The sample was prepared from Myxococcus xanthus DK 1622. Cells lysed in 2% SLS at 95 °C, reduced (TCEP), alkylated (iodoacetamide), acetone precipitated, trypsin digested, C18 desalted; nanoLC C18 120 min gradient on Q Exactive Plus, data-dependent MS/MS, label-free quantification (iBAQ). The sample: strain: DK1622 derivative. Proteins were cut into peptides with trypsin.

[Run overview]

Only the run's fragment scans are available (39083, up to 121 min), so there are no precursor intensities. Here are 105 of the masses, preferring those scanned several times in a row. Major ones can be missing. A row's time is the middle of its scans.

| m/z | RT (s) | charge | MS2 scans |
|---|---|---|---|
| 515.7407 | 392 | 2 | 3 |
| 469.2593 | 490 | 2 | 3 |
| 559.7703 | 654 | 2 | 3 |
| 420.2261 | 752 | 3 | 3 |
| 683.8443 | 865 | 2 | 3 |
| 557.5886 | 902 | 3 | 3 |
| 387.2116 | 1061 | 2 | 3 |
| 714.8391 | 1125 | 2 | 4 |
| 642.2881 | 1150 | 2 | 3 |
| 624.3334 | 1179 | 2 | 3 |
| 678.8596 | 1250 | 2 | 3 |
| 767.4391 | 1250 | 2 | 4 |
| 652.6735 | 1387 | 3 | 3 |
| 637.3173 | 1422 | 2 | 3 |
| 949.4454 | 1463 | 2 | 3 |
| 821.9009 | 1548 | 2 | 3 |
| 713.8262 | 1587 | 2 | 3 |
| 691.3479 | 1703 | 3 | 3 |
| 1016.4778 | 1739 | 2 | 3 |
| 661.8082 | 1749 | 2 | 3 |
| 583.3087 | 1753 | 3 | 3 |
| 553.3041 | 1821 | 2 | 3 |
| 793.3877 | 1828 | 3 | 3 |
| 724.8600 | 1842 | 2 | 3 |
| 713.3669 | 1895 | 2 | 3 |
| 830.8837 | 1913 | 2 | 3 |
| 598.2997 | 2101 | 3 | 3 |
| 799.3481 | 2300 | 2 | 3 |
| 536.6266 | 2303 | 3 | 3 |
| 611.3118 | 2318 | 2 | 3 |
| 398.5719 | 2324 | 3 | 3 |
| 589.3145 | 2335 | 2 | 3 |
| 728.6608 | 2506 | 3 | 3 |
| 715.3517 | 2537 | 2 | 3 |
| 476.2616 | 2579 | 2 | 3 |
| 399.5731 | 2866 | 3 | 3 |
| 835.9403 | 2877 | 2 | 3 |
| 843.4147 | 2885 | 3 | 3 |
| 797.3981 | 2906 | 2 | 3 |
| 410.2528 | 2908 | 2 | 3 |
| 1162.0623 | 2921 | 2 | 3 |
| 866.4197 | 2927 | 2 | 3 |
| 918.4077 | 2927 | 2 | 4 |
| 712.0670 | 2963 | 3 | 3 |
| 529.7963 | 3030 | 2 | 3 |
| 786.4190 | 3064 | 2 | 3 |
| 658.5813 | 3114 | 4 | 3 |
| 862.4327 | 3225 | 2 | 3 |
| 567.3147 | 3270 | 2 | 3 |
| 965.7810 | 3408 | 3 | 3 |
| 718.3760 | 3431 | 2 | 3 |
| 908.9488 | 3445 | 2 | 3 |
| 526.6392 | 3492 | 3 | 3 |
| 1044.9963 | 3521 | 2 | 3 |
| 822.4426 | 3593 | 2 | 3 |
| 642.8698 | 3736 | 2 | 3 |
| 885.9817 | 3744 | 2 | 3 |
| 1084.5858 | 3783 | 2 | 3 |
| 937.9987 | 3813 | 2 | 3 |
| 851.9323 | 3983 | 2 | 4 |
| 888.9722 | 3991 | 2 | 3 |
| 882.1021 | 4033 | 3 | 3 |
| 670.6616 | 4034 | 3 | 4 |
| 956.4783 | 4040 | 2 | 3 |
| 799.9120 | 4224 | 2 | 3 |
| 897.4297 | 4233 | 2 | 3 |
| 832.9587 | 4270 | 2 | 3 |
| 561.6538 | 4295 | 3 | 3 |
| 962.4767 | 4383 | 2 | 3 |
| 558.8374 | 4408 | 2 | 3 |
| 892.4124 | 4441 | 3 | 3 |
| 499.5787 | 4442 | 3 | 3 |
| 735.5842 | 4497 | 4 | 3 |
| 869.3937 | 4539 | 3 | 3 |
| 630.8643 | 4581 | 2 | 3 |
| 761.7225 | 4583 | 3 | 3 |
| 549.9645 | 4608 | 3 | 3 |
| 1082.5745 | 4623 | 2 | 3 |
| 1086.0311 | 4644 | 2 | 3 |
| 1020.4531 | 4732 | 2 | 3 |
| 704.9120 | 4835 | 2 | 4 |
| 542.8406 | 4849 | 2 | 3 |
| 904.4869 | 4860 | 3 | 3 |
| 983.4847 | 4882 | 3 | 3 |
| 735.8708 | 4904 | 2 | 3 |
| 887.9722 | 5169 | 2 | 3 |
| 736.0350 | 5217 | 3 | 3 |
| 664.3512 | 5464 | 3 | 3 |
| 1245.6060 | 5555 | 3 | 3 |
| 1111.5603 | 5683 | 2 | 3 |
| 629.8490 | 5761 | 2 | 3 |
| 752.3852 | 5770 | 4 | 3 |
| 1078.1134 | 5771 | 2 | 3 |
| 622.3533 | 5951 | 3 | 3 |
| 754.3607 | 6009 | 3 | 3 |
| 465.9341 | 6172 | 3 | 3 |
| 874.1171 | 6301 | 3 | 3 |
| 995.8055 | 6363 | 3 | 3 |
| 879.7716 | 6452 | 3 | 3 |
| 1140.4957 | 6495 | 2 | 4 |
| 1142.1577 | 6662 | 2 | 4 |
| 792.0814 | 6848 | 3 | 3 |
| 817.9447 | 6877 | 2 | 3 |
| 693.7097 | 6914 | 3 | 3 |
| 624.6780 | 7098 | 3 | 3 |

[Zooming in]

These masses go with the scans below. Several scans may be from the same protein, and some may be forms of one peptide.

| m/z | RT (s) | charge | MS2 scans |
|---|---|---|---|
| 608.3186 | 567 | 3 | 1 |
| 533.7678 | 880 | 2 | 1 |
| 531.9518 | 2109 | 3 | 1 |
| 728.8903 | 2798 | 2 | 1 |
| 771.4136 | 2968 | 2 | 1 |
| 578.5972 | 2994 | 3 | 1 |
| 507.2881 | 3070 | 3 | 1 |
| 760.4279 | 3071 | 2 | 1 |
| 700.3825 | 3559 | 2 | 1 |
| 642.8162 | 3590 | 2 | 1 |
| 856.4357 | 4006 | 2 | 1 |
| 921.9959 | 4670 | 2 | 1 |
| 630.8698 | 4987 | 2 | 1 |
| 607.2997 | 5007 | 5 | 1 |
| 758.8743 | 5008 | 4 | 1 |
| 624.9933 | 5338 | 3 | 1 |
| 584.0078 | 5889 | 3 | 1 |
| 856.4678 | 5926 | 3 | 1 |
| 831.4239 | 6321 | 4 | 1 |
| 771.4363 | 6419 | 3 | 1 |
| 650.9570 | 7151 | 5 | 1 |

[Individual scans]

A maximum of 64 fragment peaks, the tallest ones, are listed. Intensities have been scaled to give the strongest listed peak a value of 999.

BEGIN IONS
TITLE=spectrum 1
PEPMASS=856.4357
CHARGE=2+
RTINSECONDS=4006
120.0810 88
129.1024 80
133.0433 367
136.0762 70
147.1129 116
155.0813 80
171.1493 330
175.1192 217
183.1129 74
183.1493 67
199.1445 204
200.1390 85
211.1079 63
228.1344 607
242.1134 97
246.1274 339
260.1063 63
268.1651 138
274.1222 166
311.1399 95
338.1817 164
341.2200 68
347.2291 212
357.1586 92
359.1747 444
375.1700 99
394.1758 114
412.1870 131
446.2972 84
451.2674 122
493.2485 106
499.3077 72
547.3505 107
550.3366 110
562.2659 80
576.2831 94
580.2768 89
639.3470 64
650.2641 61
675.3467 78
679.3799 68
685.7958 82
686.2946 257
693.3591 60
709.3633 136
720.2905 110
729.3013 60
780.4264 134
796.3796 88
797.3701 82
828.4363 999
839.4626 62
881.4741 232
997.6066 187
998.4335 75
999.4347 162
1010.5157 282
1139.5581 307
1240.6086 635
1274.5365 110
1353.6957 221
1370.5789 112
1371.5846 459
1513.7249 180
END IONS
Labelled peaks: 175.1192: y1; 338.1817: y2; 451.2674: y3; 550.3366: y4; 679.3799: y5; 780.4264: y6; 881.4741: y7; 1010.5157: y8; 1139.5581: y9; 1240.6086: y10; 1353.6957: y11; 1513.7249: y12; 199.1445: b2; 359.1747: b3; 171.1493: a2; 357.1586: C[+57.0215]LT-H2O internal; 375.1700: C[+57.0215]LT internal; 133.0433: C(cam) immonium; 136.0762: Y immonium
Leading candidate: VVC[+57.0215]LTEETTEVLYR
Certainty: 99%
Probable co-eluting peptide: INLPGSMSDSNWAYR, 2+, precursor 855.89. Ions: 228.1344: b2; 341.2200: b3; 796.3796: y6; 998.4335: y8; 1370.5789: y12

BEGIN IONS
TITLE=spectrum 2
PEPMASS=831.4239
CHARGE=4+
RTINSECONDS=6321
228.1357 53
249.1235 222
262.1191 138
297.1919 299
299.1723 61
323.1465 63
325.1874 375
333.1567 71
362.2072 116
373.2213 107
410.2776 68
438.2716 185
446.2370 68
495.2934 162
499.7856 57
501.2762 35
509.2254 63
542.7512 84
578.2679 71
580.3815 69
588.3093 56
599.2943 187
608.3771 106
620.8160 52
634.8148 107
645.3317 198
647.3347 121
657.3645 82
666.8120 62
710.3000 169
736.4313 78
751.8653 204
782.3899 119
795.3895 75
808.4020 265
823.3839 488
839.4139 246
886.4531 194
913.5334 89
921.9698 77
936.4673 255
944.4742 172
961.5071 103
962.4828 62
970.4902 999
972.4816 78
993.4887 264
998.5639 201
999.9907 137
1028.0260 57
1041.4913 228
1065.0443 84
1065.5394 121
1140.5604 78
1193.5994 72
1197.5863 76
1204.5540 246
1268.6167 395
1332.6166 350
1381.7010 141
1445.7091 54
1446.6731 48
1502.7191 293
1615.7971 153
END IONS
Labelled peaks: 373.2213: y3; 501.2762: y5; 588.3093: y6; 645.3317: y7; 782.3899: y8; 839.4139: y9; 1041.4913: y11; 1204.5540: y12; 1332.6166: y13; 666.8120: y13++; 1445.7091: y14; 1502.7191: y15; 751.8653: y15++; 1615.7971: y16; 808.4020: y16++; 886.4531: y18++; 921.9698: y19++; 970.4902: y20++; 647.3347: y20+++; 323.1465: b3; 509.2254: b4; 710.3000: b6; 823.3839: b7; 936.4673: b8; 993.4887: b9; 1140.5604: b10; 1197.5863: b11; 599.2943: b11++; 1268.6167: b12; 634.8148: b12++; 1381.7010: b13; 795.3895: b16-NH3++; 228.1357: NI internal; 262.1191: GFG internal; 299.1723: GIQ internal; 325.1874: PAGV internal; 333.1567: GFGA internal; 438.2716: PAGVL internal; 495.2934: PAGVLG internal
Leading candidate: AHNWSNIIGFGALPAGVLGIQYAMGHGSGAPTR at M+2
Certainty: 99%

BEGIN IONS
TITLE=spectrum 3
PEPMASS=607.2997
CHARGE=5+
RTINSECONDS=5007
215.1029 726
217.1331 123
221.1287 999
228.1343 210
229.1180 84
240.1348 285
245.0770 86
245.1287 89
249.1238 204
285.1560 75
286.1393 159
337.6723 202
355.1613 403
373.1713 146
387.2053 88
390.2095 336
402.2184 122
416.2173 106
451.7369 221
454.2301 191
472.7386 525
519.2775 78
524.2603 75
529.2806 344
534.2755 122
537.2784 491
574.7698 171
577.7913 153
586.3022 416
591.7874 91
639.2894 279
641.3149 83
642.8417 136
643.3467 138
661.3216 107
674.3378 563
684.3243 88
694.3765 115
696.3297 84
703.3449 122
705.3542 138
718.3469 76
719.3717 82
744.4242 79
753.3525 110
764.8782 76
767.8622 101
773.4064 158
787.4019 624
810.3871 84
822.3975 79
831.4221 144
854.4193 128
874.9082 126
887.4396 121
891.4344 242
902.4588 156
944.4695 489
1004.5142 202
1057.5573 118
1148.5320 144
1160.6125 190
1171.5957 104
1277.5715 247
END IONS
Labelled peaks: 390.2095: y4; 537.2784: y5; 674.3378: y6; 337.6723: y6++; 773.4064: y7; 387.2053: y7++; 944.4695: y9; 472.7386: y9++; 1057.5573: y10; 529.2806: y10++; 1171.5957: y11; 586.3022: y11++; 642.8417: y12++; 764.8782: y14++; 854.4193: y24+++; 215.1029: b2; 286.1393: b3; 373.1713: b4; 787.4019: b8; 810.3871: b16++; 874.9082: b17++; 577.7913: y11-NH3++; 355.1613: b4-H2O; 454.2301: b5-H2O; 217.1331: PF-CO internal; 228.1343: LN internal; 245.0770: DE internal; 245.1287: PF internal; 285.1560: NLG internal; 524.2603: PFAHA internal; 661.3216: PFAHAH internal; 643.3467: y12++ 13C
Leading candidate: DVASVPFAHAHGLAMDELNLGNVHFGTGR
Certainty: 99%
Probable co-eluting peptide: TFGEGGLGVLWWDEKK, 3+, precursor 607.98. Ions: 249.1238: b2; 519.2775: y4; 705.3542: y5; 891.4344: y6; 1004.5142: y7; 1160.6125: y9

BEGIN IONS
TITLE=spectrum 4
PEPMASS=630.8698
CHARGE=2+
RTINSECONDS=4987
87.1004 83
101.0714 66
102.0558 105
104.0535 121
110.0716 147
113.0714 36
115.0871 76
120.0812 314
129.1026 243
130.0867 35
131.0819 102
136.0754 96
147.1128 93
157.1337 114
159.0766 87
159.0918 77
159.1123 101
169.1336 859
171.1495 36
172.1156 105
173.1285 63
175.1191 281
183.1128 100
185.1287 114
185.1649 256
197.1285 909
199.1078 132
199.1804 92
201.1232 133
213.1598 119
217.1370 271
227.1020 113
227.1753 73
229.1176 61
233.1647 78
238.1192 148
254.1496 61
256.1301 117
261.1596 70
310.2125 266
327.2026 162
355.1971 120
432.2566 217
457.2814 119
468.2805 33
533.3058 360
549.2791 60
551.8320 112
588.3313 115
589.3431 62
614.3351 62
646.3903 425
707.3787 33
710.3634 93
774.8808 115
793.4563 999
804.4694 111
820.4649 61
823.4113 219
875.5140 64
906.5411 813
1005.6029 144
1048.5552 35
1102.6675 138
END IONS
Labelled peaks: 175.1191: y1; 432.2566: y4; 533.3058: y5; 646.3903: y6; 793.4563: y7; 906.5411: y8; 1005.6029: y9; 1102.6675: y10; 551.8320: y10++; 159.0766: b2; 256.1301: b3; 355.1971: b4; 468.2805: b5; 238.1192: b3-H2O; 131.0819: a2; 327.2026: a4; 169.1336: PV-CO internal; 173.1285: LS-CO internal; 183.1128: LS-H2O internal; 185.1649: VI-CO internal; 197.1285: PV internal; 199.1078: TP internal; 201.1232: LS internal; 213.1598: VI internal; 233.1647: IF-CO internal; 261.1596: IF internal; 310.2125: PVI internal; 457.2814: PVIF internal; 120.0812: F immonium
Leading candidate: GTPVIFLTGLSR
Certainty: 99%

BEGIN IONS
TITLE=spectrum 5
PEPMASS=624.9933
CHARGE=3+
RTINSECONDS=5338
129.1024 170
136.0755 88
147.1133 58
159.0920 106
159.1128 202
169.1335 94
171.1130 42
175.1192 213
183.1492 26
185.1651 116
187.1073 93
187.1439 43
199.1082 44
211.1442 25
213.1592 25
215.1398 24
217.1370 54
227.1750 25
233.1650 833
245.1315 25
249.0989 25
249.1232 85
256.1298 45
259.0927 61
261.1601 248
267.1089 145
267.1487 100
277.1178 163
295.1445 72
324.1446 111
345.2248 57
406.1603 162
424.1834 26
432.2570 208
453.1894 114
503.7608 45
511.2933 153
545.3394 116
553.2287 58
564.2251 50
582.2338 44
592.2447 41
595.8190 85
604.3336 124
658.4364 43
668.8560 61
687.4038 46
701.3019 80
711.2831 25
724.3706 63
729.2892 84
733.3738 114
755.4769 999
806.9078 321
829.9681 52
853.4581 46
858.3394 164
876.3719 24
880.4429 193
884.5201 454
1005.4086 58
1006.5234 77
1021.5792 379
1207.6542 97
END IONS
Labelled peaks: 175.1192: y1; 345.2248: y3; 432.2570: y4; 545.3394: y5; 755.4769: y7; 884.5201: y8; 1021.5792: y9; 511.2933: y9++; 1207.6542: y10; 604.3336: y10++; 668.8560: y11++; 733.3738: y12++; 806.9078: y13++; 880.4429: y14++; 261.1601: b2; 595.8190: y10-NH3++; 724.3706: y12-H2O++; 233.1650: a2; 171.1130: GI internal; 183.1492: PL-CO internal; 211.1442: PL internal; 227.1750: LI internal; 249.0989: HE-H2O internal; 249.1232: FE-CO internal; 259.0927: EE internal; 267.1089: HE internal; 267.1487: FF-CO internal; 277.1178: FE internal; 295.1445: FF internal; 324.1446: WH internal; 406.1603: FEE internal; 424.1834: FFE internal; 453.1894: EWH internal; 553.2287: FFEE internal; 582.2338: EEWH internal; 592.2447: FEEW internal; 159.0920: W immonium
Leading candidate: IFFEEWHEPLISGIR
Certainty: 99%

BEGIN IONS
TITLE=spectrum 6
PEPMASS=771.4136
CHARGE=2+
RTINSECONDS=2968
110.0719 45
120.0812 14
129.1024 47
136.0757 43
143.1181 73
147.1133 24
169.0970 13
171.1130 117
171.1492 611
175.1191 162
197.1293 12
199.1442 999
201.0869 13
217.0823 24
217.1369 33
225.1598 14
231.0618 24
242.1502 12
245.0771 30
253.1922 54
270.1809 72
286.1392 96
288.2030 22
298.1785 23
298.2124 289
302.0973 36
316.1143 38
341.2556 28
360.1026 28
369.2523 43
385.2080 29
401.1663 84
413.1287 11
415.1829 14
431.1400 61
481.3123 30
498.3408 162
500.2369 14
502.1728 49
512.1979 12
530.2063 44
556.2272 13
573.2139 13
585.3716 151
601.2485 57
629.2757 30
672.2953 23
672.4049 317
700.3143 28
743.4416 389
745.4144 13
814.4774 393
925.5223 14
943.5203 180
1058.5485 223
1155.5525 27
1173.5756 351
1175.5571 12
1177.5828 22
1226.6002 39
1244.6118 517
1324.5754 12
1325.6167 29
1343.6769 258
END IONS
Labelled peaks: 175.1191: y1; 288.2030: y2; 498.3408: y4; 585.3716: y5; 672.4049: y6; 743.4416: y7; 814.4774: y8; 943.5203: y9; 1058.5485: y10; 1173.5756: y11; 1244.6118: y12; 1343.6769: y13; 199.1442: b2; 298.2124: b3; 369.2523: b4; 481.3123: y4-NH3; 1226.6002: y12-H2O; 171.1492: a2; 341.2556: a4; 143.1181: VA-CO internal; 171.1130: VA internal; 201.0869: EA internal; 217.0823: DE-CO internal; 231.0618: DD internal; 245.0771: DE internal; 270.1809: VVA internal; 286.1392: VAD internal; 298.1785: SPL internal; 302.0973: ADD internal; 316.1143: DEA internal; 360.1026: DDE internal; 385.2080: VVAD internal; 401.1663: VADD internal; 431.1400: ADDE internal
Leading candidate: VVVADDEAASSPLIR
Certainty: 99%

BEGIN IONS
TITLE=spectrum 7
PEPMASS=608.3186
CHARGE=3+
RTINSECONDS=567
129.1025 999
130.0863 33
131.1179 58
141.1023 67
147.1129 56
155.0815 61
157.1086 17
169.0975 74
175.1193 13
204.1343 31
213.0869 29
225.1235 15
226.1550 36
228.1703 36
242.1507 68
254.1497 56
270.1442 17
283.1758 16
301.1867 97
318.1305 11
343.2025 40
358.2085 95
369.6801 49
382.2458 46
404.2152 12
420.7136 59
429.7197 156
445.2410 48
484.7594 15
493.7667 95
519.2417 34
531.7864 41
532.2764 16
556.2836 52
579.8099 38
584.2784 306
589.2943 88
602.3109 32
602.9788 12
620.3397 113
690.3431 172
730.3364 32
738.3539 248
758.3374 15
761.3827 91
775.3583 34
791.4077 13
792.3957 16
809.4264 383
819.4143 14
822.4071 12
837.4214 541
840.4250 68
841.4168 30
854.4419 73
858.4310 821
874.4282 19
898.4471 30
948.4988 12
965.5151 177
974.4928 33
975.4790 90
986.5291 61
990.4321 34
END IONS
Labelled peaks: 147.1129: y1; 204.1343: y2; 301.1867: y3; 358.2085: y4; 445.2410: y5; 532.2764: y6; 589.2943: y7; 690.3431: y8; 761.3827: y9; 858.4310: y10; 429.7197: y10++; 986.5291: y11; 493.7667: y11++; 620.3397: y14++; 584.2784: b6; 738.3539: b8; 369.6801: b8++; 837.4214: b9; 965.5151: b10; 531.7864: b11++; 129.1025: y1-H2O; 130.0863: y1-NH3; 283.1758: y3-H2O; 840.4250: y10-H2O; 420.7136: y10-H2O++; 484.7594: y11-H2O++; 819.4143: b9-H2O; 948.4988: b10-NH3; 556.2836: a6; 809.4264: a9; 602.3109: parent-H2O+++; 141.1023: PA-CO internal; 155.0815: PG internal; 169.0975: PA internal; 226.1550: KP internal; 228.1703: VK internal; 254.1497: PGV internal; 270.1442: PAT internal; 382.2458: PGVK internal
Leading candidate: RPGSGEPGVKPATGSSGPGK
Certainty: 99%

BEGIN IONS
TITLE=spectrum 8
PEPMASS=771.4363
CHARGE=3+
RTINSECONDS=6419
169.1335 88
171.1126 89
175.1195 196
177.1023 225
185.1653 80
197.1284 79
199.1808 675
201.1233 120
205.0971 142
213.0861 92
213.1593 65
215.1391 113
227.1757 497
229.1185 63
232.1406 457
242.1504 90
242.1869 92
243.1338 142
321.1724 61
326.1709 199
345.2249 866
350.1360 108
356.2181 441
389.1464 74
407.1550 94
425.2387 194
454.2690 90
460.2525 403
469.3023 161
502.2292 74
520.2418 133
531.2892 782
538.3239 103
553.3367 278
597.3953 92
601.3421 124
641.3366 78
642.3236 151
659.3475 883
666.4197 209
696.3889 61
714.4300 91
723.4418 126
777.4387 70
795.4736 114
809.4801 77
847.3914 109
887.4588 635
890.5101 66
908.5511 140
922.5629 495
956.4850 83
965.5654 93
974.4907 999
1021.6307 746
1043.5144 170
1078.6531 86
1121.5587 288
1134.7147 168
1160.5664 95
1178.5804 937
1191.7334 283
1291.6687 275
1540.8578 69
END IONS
Labelled peaks: 175.1195: y1; 232.1406: y2; 345.2249: y3; 460.2525: y4; 531.2892: y5; 659.3475: y6; 887.4588: y8; 974.4907: y9; 1121.5587: y10; 1178.5804: y11; 1291.6687: y12; 227.1757: b2; 356.2181: b3; 469.3023: b4; 597.3953: b5; 809.4801: b7; 922.5629: b8; 1021.6307: b9; 1134.7147: b10; 1191.7334: b11; 1540.8578: b14; 641.3366: y6-H2O; 642.3236: y6-NH3; 321.1724: y6-H2O++; 956.4850: y9-H2O; 1160.5664: y11-H2O; 199.1808: a2; 171.1126: LG internal; 177.1023: GF-CO internal; 185.1653: LV-CO internal; 201.1233: DL-CO internal; 205.0971: GF internal; 213.0861: PD internal; 213.1593: LV internal; 215.1391: LE-CO internal; 229.1185: DL internal; 242.1504: LQ internal; 242.1869: LK internal; 243.1338: LE internal; 326.1709: PDL internal; 350.1360: FSD internal; 407.1550: GFSD internal; 425.2387: PDLV internal; 454.2690: LKPD internal; 538.3239: PDLVL internal
Leading candidate: ILELKPDLVLGFSDLQADIGR
Certainty: 99%

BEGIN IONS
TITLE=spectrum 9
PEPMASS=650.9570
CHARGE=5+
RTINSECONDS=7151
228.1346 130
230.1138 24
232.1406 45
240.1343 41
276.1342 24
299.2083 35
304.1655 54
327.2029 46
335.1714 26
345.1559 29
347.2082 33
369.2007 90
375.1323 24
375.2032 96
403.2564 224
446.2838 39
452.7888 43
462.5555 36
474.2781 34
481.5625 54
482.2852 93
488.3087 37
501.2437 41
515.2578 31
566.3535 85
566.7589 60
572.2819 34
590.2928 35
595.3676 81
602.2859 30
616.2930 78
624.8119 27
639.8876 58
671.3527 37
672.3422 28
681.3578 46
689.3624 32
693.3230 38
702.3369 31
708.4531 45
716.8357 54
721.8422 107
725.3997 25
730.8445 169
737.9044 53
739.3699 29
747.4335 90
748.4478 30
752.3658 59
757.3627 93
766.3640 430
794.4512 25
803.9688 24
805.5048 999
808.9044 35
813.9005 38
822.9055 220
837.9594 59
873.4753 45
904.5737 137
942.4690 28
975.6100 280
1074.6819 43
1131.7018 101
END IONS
Labelled peaks: 232.1406: y2; 369.2007: y3; 482.2852: y4; 595.3676: y5; 708.4531: y6; 805.5048: y7; 403.2564: y7++; 904.5737: y8; 452.7888: y8++; 975.6100: y9; 488.3087: y9++; 1074.6819: y10; 1131.7018: y11; 566.3535: y11++; 639.8876: y12++; 747.4335: y15++; 803.9688: y16++; 375.1323: b4; 566.7589: b10++; 616.2930: b11++; 702.3369: b13++; 730.8445: b14++; 766.3640: b15++; 822.9055: b16++; 693.3230: b13-H2O++; 721.8422: b14-H2O++; 757.3627: b15-H2O++; 813.9005: b16-H2O++; 942.4690: b19-H2O++; 228.1346: GVA internal; 230.1138: ATG internal; 276.1342: AFG internal; 304.1655: FGV internal; 327.2029: GVAV internal; 375.2032: AFGV internal; 515.2578: HYLT internal
Leading candidate: MGADKHYLTDVATGALLGSAFGVAVPLLLHGR
Certainty: 99%

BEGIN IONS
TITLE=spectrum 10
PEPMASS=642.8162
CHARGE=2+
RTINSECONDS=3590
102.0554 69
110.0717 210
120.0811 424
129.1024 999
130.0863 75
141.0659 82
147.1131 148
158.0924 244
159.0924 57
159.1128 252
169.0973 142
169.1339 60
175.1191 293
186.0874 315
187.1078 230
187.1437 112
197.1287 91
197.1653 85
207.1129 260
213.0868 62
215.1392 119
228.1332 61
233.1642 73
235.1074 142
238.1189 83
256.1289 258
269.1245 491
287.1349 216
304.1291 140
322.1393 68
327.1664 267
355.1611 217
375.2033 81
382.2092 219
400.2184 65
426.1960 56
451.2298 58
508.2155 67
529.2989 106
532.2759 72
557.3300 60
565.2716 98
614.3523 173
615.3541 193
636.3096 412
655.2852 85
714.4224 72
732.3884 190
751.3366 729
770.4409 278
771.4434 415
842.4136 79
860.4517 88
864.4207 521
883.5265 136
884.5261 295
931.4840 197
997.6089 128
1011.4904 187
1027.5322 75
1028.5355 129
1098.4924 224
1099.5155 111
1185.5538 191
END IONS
Labelled peaks: 175.1191: y1; 451.2298: y3; 565.2716: y4; 636.3096: y5; 751.3366: y6; 864.4207: y7; 1011.4904: y8; 1185.5538: y10; 187.1078: b2; 158.0924: y1-NH3; 287.1349: y2-NH3; 169.0973: b2-H2O; 256.1289: b3-H2O; 159.1128: a2; 304.1291: SSF-H2O internal; 322.1393: SSF internal; 102.0554: E immonium; 120.0811: F immonium
Leading candidate: VSSFLDANFER
Certainty: 99%
Probable co-eluting peptide: NATLIGVGPEALK, 2+, precursor 641.87. Ions: 147.1131: y1; 186.0874: b2; 400.2184: b4; 557.3300: y5; 614.3523: y6; 770.4409: y8; 883.5265: y9

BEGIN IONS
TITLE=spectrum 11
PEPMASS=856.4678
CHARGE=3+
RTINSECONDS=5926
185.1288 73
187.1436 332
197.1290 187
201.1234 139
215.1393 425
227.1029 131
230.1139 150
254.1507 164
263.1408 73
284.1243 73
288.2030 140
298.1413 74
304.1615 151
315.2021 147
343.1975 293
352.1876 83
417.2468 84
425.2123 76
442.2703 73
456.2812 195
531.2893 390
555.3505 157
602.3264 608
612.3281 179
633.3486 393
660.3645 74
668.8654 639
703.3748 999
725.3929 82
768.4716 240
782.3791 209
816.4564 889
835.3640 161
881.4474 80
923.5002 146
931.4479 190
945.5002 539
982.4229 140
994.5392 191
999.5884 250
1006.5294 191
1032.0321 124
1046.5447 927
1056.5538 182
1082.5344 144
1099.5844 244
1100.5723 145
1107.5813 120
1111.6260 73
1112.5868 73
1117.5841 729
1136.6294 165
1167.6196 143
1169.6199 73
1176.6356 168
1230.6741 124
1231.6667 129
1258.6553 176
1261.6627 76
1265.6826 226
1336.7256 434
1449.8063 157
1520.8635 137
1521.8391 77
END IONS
Labelled peaks: 304.1615: y2; 417.2468: y3; 531.2893: y4; 602.3264: y5; 703.3748: y6; 352.1876: y6++; 816.4564: y7; 945.5002: y8; 1046.5447: y9; 1117.5841: y10; 1230.6741: y11; 1006.5294: y19++; 1112.5868: y21++; 1176.6356: y23++; 215.1393: b2; 343.1975: b4; 456.2812: b5; 555.3505: b6; 768.4716: b8; 1136.6294: b12; 1265.6826: b13; 633.3486: b13++; 1336.7256: b14; 668.8654: b14++; 1449.8063: b15; 1099.5844: y10-H2O; 1167.6196: y23-H2O++; 197.1290: b2-H2O; 254.1507: b3-H2O; 923.5002: b19-H2O++; 187.1436: a2; 315.2021: a4; 185.1288: AL internal; 227.1029: PE internal; 230.1139: TGA internal; 298.1413: PEA internal; 1231.6667: y11 13C
Leading candidate: LTGALVGRPEAAEALATELTANLER at M+1
Certainty: 99%

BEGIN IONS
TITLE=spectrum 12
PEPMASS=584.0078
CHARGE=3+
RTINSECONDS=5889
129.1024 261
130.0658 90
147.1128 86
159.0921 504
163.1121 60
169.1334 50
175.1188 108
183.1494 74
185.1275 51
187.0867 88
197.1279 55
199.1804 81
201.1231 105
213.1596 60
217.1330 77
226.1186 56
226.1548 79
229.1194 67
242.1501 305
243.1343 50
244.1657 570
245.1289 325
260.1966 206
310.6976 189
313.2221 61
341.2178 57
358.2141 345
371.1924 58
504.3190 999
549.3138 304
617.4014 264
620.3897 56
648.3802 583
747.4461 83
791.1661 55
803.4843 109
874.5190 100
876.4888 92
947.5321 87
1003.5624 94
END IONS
Labelled peaks: 147.1128: y1; 260.1966: y2; 504.3190: y4; 617.4014: y5; 803.4843: y6; 874.5190: y7; 1003.5624: y8; 549.3138: b5; 648.3802: b6; 747.4461: b7; 876.4888: b8; 947.5321: b9; 129.1024: y1-H2O; 199.1804: a2; 620.3897: a6; 201.1231: VE-CO internal; 217.1330: PF-CO internal; 229.1194: VE internal; 245.1289: PF internal; 358.2141: LPF internal; 159.0921: W immonium
Leading candidate: LIHGQVVEAWLPFLK
Certainty: 99%

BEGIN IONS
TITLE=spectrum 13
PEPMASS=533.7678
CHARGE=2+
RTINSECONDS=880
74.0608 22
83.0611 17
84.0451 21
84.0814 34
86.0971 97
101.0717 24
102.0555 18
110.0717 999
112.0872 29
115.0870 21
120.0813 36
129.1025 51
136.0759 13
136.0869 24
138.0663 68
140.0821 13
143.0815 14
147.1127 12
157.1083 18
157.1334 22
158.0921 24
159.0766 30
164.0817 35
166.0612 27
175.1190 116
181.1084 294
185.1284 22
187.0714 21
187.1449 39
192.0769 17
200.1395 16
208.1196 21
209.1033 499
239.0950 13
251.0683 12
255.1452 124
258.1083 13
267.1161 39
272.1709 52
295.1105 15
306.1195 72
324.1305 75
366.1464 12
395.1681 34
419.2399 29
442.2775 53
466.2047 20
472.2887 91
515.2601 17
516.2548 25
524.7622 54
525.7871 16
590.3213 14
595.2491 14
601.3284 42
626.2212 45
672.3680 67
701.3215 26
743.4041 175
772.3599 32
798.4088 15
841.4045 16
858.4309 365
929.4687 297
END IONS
Labelled peaks: 175.1190: y1; 272.1709: y2; 472.2887: y4; 601.3284: y5; 672.3680: y6; 743.4041: y7; 858.4309: y8; 929.4687: y9; 209.1033: b2; 324.1305: b3; 395.1681: b4; 466.2047: b5; 595.2491: b6; 157.1083: y1-H2O; 158.0921: y1-NH3; 255.1452: y2-NH3; 841.4045: y8-NH3; 306.1195: b3-H2O; 181.1084: a2; 524.7622: parent-H2O++; 115.0870: AA-CO internal; 143.0815: AA internal; 159.0766: AD-CO internal; 187.0714: AD internal; 258.1083: ADA internal; 84.0451: E-H2O immonium; 86.0971: L/I immonium; 102.0555: E immonium; 110.0717: H immonium; 112.0872: R-NH3 immonium
Leading candidate: HADAAESLPR
Certainty: 99%

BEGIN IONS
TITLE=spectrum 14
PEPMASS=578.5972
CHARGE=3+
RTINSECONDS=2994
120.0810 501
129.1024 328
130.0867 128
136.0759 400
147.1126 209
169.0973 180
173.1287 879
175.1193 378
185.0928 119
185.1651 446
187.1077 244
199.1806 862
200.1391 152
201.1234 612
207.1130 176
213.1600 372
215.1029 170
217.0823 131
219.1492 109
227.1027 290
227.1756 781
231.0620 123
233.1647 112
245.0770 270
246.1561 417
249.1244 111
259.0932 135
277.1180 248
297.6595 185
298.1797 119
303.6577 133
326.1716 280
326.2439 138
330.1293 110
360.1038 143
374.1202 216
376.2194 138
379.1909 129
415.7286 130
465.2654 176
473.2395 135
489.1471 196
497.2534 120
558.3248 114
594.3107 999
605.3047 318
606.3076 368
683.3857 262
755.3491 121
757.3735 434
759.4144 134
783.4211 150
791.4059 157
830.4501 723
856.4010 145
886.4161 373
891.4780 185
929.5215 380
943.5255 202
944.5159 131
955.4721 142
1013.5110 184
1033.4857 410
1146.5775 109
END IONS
Labelled peaks: 175.1193: y1; 246.1561: y2; 497.2534: y5; 594.3107: y6; 297.6595: y6++; 757.3735: y7; 379.1909: y7++; 886.4161: y8; 1033.4857: y9; 1146.5775: y10; 215.1029: b2; 330.1293: b3; 187.1077: a2; 360.1038: DDE internal; 374.1202: DEE internal; 489.1471: DDEE internal; 120.0810: F immonium; 136.0759: Y immonium
Leading candidate: VDDEELFEYPGHGAR
Certainty: 99%
Probable co-eluting peptide: LLVFGHITQK, 2+, precursor 578.35. Ions: 147.1126: y1; 227.1756: b2; 326.2439: b3; 376.2194: y3; 683.3857: y6; 830.4501: y7; 929.5215: y8

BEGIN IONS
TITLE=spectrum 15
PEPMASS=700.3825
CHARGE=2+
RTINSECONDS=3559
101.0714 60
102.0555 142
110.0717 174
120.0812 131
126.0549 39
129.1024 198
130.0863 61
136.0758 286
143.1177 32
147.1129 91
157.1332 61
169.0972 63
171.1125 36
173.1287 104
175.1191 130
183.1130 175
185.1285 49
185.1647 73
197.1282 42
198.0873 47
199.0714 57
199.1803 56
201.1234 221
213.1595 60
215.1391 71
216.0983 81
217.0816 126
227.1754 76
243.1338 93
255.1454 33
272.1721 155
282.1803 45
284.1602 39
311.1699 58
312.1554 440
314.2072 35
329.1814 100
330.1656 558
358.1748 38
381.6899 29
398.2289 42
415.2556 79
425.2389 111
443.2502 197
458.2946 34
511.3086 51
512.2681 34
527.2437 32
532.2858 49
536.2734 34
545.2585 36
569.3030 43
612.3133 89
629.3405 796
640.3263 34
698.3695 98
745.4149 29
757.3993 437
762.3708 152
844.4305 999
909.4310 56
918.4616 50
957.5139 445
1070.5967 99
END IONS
Labelled peaks: 175.1191: y1; 272.1721: y2; 532.2858: y4; 629.3405: y5; 757.3993: y7; 844.4305: y8; 957.5139: y9; 1070.5967: y10; 201.1234: b2; 330.1656: b3; 443.2502: b4; 255.1454: y2-NH3; 612.3133: y5-NH3; 183.1130: b2-H2O; 312.1554: b3-H2O; 425.2389: b4-H2O; 173.1287: a2; 415.2556: a4; 169.0972: AP internal; 198.0873: SGA-H2O internal; 199.0714: SE-H2O internal; 199.1803: LL-CO internal; 215.1391: EL-CO internal; 216.0983: SGA internal; 217.0816: SE internal; 227.1754: LL internal; 243.1338: EL internal; 314.2072: LLS internal; 329.1814: LSGA internal; 358.1748: PPY internal; 102.0555: E immonium; 136.0758: Y immonium
Leading candidate: LSELLSGAPPYPR
Certainty: 99%

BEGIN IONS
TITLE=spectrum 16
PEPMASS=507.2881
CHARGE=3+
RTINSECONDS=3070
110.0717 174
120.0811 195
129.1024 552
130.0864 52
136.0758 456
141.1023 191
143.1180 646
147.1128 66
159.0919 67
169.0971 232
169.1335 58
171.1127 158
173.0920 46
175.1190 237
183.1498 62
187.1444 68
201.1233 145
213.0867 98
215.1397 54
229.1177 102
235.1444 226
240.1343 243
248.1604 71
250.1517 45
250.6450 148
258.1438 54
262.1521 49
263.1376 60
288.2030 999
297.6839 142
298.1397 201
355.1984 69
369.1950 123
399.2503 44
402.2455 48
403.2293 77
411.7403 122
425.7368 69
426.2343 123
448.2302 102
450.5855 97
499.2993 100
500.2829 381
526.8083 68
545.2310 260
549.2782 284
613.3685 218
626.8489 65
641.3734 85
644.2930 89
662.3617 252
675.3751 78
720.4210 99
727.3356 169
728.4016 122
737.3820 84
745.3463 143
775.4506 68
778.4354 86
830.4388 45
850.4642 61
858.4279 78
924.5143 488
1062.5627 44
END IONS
Labelled peaks: 175.1190: y1; 288.2030: y2; 403.2293: y3; 500.2829: y4; 250.6450: y4++; 613.3685: y5; 924.5143: y8; 526.8083: y9++; 626.8489: y11++; 675.3751: y12++; 450.5855: y12+++; 171.1127: b2; 250.1517: b3-H2O; 143.1180: a2; 298.1397: PAE internal; 355.1984: EKP internal; 426.2343: PAEK internal
Leading candidate: AVPAEKPVDLPDLR
Certainty: 99%
Probable co-eluting peptide: REGSDVTIITWSR, 3+, precursor 507.27. Ions: 262.1521: y2; 448.2302: y3; 545.2310: b5; 549.2782: y4; 662.3617: y5; 745.3463: b7; 775.4506: y6; 858.4279: b8

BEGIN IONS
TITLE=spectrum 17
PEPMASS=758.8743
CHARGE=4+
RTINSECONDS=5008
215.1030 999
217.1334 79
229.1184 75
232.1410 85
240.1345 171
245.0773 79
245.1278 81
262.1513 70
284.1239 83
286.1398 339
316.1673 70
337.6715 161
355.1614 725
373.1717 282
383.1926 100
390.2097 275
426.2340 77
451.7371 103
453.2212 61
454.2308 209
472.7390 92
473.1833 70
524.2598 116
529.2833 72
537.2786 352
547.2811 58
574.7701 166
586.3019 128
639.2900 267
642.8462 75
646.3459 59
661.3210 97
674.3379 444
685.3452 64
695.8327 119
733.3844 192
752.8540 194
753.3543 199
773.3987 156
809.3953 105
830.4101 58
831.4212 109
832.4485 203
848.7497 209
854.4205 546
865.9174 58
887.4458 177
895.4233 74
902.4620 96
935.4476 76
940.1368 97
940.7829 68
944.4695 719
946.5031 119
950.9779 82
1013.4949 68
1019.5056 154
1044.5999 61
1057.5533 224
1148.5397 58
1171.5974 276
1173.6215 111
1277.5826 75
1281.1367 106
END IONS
Same neutral mass as scan 3, at another charge and at about the same time. The peaks in common include scan 3's y9, y9++, y10, y10++, y11, y11++, y12++ and y24+++.
Labelled peaks: 232.1410: y2; 390.2097: y4; 537.2786: y5; 674.3379: y6; 337.6715: y6++; 773.3987: y7; 887.4458: y8; 944.4695: y9; 472.7390: y9++; 1057.5533: y10; 529.2833: y10++; 1171.5974: y11; 586.3019: y11++; 642.8462: y12++; 865.9174: y16++; 950.9779: y18++; 1019.5056: y19++; 1281.1367: y24++; 854.4205: y24+++; 940.1368: y27+++; 215.1030: b2; 286.1398: b3; 373.1717: b4; 355.1614: b4-H2O; 454.2308: b5-H2O; 217.1334: PF-CO internal; 245.0773: DE internal; 245.1278: PF internal; 316.1673: PFA internal; 453.2212: PFAH internal; 524.2598: PFAHA internal; 661.3210: PFAHAH internal
Leading candidate: DVASVPFAHAHGLAMDELNLGNVHFGTGR
Certainty: 99%

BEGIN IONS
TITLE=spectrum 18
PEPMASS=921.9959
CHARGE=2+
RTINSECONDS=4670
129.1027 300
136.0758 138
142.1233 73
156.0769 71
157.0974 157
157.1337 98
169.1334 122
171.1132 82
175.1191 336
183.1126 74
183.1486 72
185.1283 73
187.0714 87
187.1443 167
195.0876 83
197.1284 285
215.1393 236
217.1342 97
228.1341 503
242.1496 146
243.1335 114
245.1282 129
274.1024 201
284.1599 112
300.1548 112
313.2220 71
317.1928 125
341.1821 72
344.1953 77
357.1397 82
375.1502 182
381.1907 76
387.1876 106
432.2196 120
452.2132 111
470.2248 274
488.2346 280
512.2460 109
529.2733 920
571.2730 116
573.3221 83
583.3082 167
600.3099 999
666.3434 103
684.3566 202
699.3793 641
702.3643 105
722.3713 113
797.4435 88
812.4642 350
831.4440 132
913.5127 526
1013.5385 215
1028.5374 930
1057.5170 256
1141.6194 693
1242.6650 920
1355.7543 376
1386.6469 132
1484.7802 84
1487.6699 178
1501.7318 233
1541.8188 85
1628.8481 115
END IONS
Labelled peaks: 175.1191: y1; 432.2196: y4; 529.2733: y5; 600.3099: y6; 699.3793: y7; 812.4642: y8; 913.5127: y9; 1028.5374: y10; 1141.6194: y11; 1242.6650: y12; 1355.7543: y13; 1541.8188: y15; 1628.8481: y16; 215.1393: b2; 488.2346: b5; 702.3643: b7; 512.2460: y5-NH3; 197.1284: b2-H2O; 284.1599: b3-H2O; 341.1821: b4-H2O; 470.2248: b5-H2O; 583.3082: b6-H2O; 684.3566: b7-H2O; 797.4435: b8-H2O; 187.1443: a2; 171.1132: VA internal; 187.0714: GE internal; 243.1335: EL internal; 274.1024: SGE internal; 300.1548: GEL internal; 375.1502: TSGE internal; 387.1876: SGEL internal
Leading candidate: LTSGELTLDTLVAPAGER
Certainty: 99%

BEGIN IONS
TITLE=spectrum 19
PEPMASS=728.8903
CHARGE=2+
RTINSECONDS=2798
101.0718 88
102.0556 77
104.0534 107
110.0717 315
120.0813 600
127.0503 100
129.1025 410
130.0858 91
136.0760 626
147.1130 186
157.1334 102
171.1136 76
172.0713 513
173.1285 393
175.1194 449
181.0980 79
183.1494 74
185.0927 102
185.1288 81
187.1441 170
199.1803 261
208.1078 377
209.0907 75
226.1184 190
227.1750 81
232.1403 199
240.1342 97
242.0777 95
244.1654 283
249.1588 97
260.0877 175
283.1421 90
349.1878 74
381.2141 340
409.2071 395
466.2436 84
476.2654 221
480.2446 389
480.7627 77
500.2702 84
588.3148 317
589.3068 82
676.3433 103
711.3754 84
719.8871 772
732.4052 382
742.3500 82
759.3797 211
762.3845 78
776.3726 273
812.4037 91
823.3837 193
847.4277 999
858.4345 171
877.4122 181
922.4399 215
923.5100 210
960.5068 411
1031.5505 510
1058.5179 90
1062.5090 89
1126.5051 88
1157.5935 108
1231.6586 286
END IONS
Labelled peaks: no ion series assigned
Leading candidate: unknown

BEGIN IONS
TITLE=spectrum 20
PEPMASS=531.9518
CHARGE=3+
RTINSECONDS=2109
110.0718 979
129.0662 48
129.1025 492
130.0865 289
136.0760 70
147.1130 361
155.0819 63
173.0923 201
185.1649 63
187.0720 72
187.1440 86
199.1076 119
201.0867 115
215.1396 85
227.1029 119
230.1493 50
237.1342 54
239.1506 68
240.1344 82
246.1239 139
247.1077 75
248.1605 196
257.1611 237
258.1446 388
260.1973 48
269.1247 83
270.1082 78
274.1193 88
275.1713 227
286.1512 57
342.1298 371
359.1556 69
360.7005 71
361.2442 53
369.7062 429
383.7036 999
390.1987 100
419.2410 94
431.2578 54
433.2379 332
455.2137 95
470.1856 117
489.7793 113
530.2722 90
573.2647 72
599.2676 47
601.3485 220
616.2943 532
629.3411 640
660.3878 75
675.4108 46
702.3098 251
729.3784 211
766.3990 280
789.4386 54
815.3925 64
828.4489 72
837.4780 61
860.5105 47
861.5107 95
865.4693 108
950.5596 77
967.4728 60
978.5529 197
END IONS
Labelled peaks: 147.1130: y1; 275.1713: y2; 390.1987: y3; 616.2943: y5; 729.3784: y6; 828.4489: y7; 286.1512: b2; 530.2722: b4; 629.3411: b5; 766.3990: b6; 383.7036: b6++; 865.4693: b7; 433.2379: b7++; 978.5529: b8; 489.7793: b8++; 129.1025: y1-H2O; 130.0865: y1-NH3; 257.1611: y2-H2O; 258.1446: y2-NH3; 599.2676: y5-NH3; 269.1247: b2-NH3; 601.3485: a5; 837.4780: a7; 950.5596: a8; 199.1076: PE-CO internal; 227.1029: PE internal; 237.1342: VH internal; 342.1298: PED internal; 455.2137: LPED internal; 470.1856: PEDQ internal; 110.0718: H immonium
Leading candidate: ERPFVHVLPEDQK
Certainty: 99%

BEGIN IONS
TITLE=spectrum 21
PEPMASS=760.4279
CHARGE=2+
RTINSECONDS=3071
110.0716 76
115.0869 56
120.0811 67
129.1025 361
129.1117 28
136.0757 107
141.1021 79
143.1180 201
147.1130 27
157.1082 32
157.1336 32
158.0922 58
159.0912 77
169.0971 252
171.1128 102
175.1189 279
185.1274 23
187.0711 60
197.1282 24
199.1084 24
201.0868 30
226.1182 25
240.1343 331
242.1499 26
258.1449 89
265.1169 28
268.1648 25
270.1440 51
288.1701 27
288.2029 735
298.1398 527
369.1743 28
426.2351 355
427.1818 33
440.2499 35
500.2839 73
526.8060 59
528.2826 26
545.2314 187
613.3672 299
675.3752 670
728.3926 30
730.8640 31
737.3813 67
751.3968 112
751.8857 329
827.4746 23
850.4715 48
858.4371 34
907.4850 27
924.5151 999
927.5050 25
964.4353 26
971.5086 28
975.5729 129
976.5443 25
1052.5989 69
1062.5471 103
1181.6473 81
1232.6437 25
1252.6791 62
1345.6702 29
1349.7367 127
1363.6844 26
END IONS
Same neutral mass as scan 16, at another charge and at about the same time. The peaks in common include scan 16's b2, y1, y2, y4, y5, y8, y9++ and y12++.
Labelled peaks: 175.1189: y1; 288.2029: y2; 500.2839: y4; 613.3672: y5; 728.3926: y6; 924.5151: y8; 1052.5989: y9; 526.8060: y9++; 1181.6473: y10; 1252.6791: y11; 1349.7367: y12; 675.3752: y12++; 171.1128: b2; 268.1648: b3; 907.4850: b9; 1232.6437: b12; 157.1082: y1-H2O; 158.0922: y1-NH3; 143.1180: a2; 141.1021: PA-CO internal; 169.0971: PA internal; 197.1282: VP internal; 201.0868: AE internal; 240.1343: EK-H2O internal; 258.1449: EK internal; 298.1398: PAE internal; 426.2351: PAEK internal; 440.2499: KPVD internal; 129.1117: R immonium
Leading candidate: AVPAEKPVDLPDLR
Certainty: 99%
Probable co-eluting peptide: REGSDVTIITWSR, 2+, precursor 760.40. Ions: 545.2314: b5; 971.5086: b9; 1345.6702: b12; 1363.6844: y12

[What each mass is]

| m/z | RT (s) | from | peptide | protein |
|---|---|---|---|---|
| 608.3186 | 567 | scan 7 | RPGSGEPGVKPATGSSGPGK | Conserved domain protein (Q1D539) |
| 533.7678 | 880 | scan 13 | HADAAESLPR | ABC transporter, periplasmic substrate-binding protein (Q1CZJ6) |
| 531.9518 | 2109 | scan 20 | ERPFVHVLPEDQK | PAP2 family protein (Q1D940) |
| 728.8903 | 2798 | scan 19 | no label | - |
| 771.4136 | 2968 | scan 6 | VVVADDEAASSPLIR | PTS system, mannose/fructose/sorbose family, IIB component (Q1CY67) |
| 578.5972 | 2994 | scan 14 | VDDEELFEYPGHGAR | Conserved domain protein (Q1D539) |
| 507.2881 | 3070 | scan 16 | AVPAEKPVDLPDLR | PTS system, mannose/fructose/sorbose family, IIB component (Q1CY67) |
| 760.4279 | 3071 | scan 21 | AVPAEKPVDLPDLR | PTS system, mannose/fructose/sorbose family, IIB component (Q1CY67) |
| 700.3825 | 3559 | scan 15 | LSELLSGAPPYPR | ABC transporter, periplasmic substrate-binding protein (Q1CZJ6) |
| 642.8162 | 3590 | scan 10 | VSSFLDANFER | ABC transporter, periplasmic substrate-binding protein (Q1CZJ6) |
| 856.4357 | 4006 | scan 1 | VVC[+57.0215]LTEETTEVLYR | ABC transporter, periplasmic substrate-binding protein (Q1CZJ6) |
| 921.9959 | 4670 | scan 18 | LTSGELTLDTLVAPAGER | Conserved domain protein (Q1D539) |
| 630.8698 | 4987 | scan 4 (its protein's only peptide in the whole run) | GTPVIFLTGLSR | Response regulator (Q1DEE0) (rests on one peptide) |
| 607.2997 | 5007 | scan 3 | DVASVPFAHAHGLAMDELNLGNVHFGTGR | PTS system, mannose/fructose/sorbose family, IIB component (Q1CY67) |
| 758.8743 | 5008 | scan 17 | DVASVPFAHAHGLAMDELNLGNVHFGTGR | PTS system, mannose/fructose/sorbose family, IIB component (Q1CY67) |
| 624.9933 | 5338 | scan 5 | IFFEEWHEPLISGIR | ABC transporter, periplasmic substrate-binding protein (Q1CZJ6) |
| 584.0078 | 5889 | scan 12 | LIHGQVVEAWLPFLK | PTS system, mannose/fructose/sorbose family, IIB component (Q1CY67) |
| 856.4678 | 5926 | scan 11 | LTGALVGRPEAAEALATELTANLER at M+1 | ABC transporter, periplasmic substrate-binding protein (Q1CZJ6) |
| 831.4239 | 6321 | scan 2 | AHNWSNIIGFGALPAGVLGIQYAMGHGSGAPTR at M+2 | PAP2 family protein (Q1D940) |
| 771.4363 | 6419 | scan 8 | ILELKPDLVLGFSDLQADIGR | ABC transporter, periplasmic substrate-binding protein (Q1CZJ6) |
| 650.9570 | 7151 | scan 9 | MGADKHYLTDVATGALLGSAFGVAVPLLLHGR | PAP2 family protein (Q1D940) |

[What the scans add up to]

- Scans 1, 5, 8, 10, 11, 13 and 15: 7 peptides of ABC transporter, periplasmic substrate-binding protein (MXAN_6042, Q1CZJ6). These scans cover residues 5-17, 19-32, 58-89, 115-149 and 153-167 of its 289 residues.
- Scans 2, 9 and 20: 3 peptides of PAP2 family protein (MXAN_2614, Q1D940). These scans cover residues 108-140, 170-182 and 241-272 of its 302 residues.
- Scans 3, 6, 12, 16, 17 and 21: 4 peptides of PTS system, mannose/fructose/sorbose family, IIB component (MXAN_6534, Q1CY67). These scans cover residues 11-25, 29-43, 82-110 and 141-154 of its 161 residues.
- Scans 7, 14 and 18: 3 peptides of Conserved domain protein (MXAN_4056, Q1D539). These scans cover residues 48-65 and 159-193 of its 321 residues.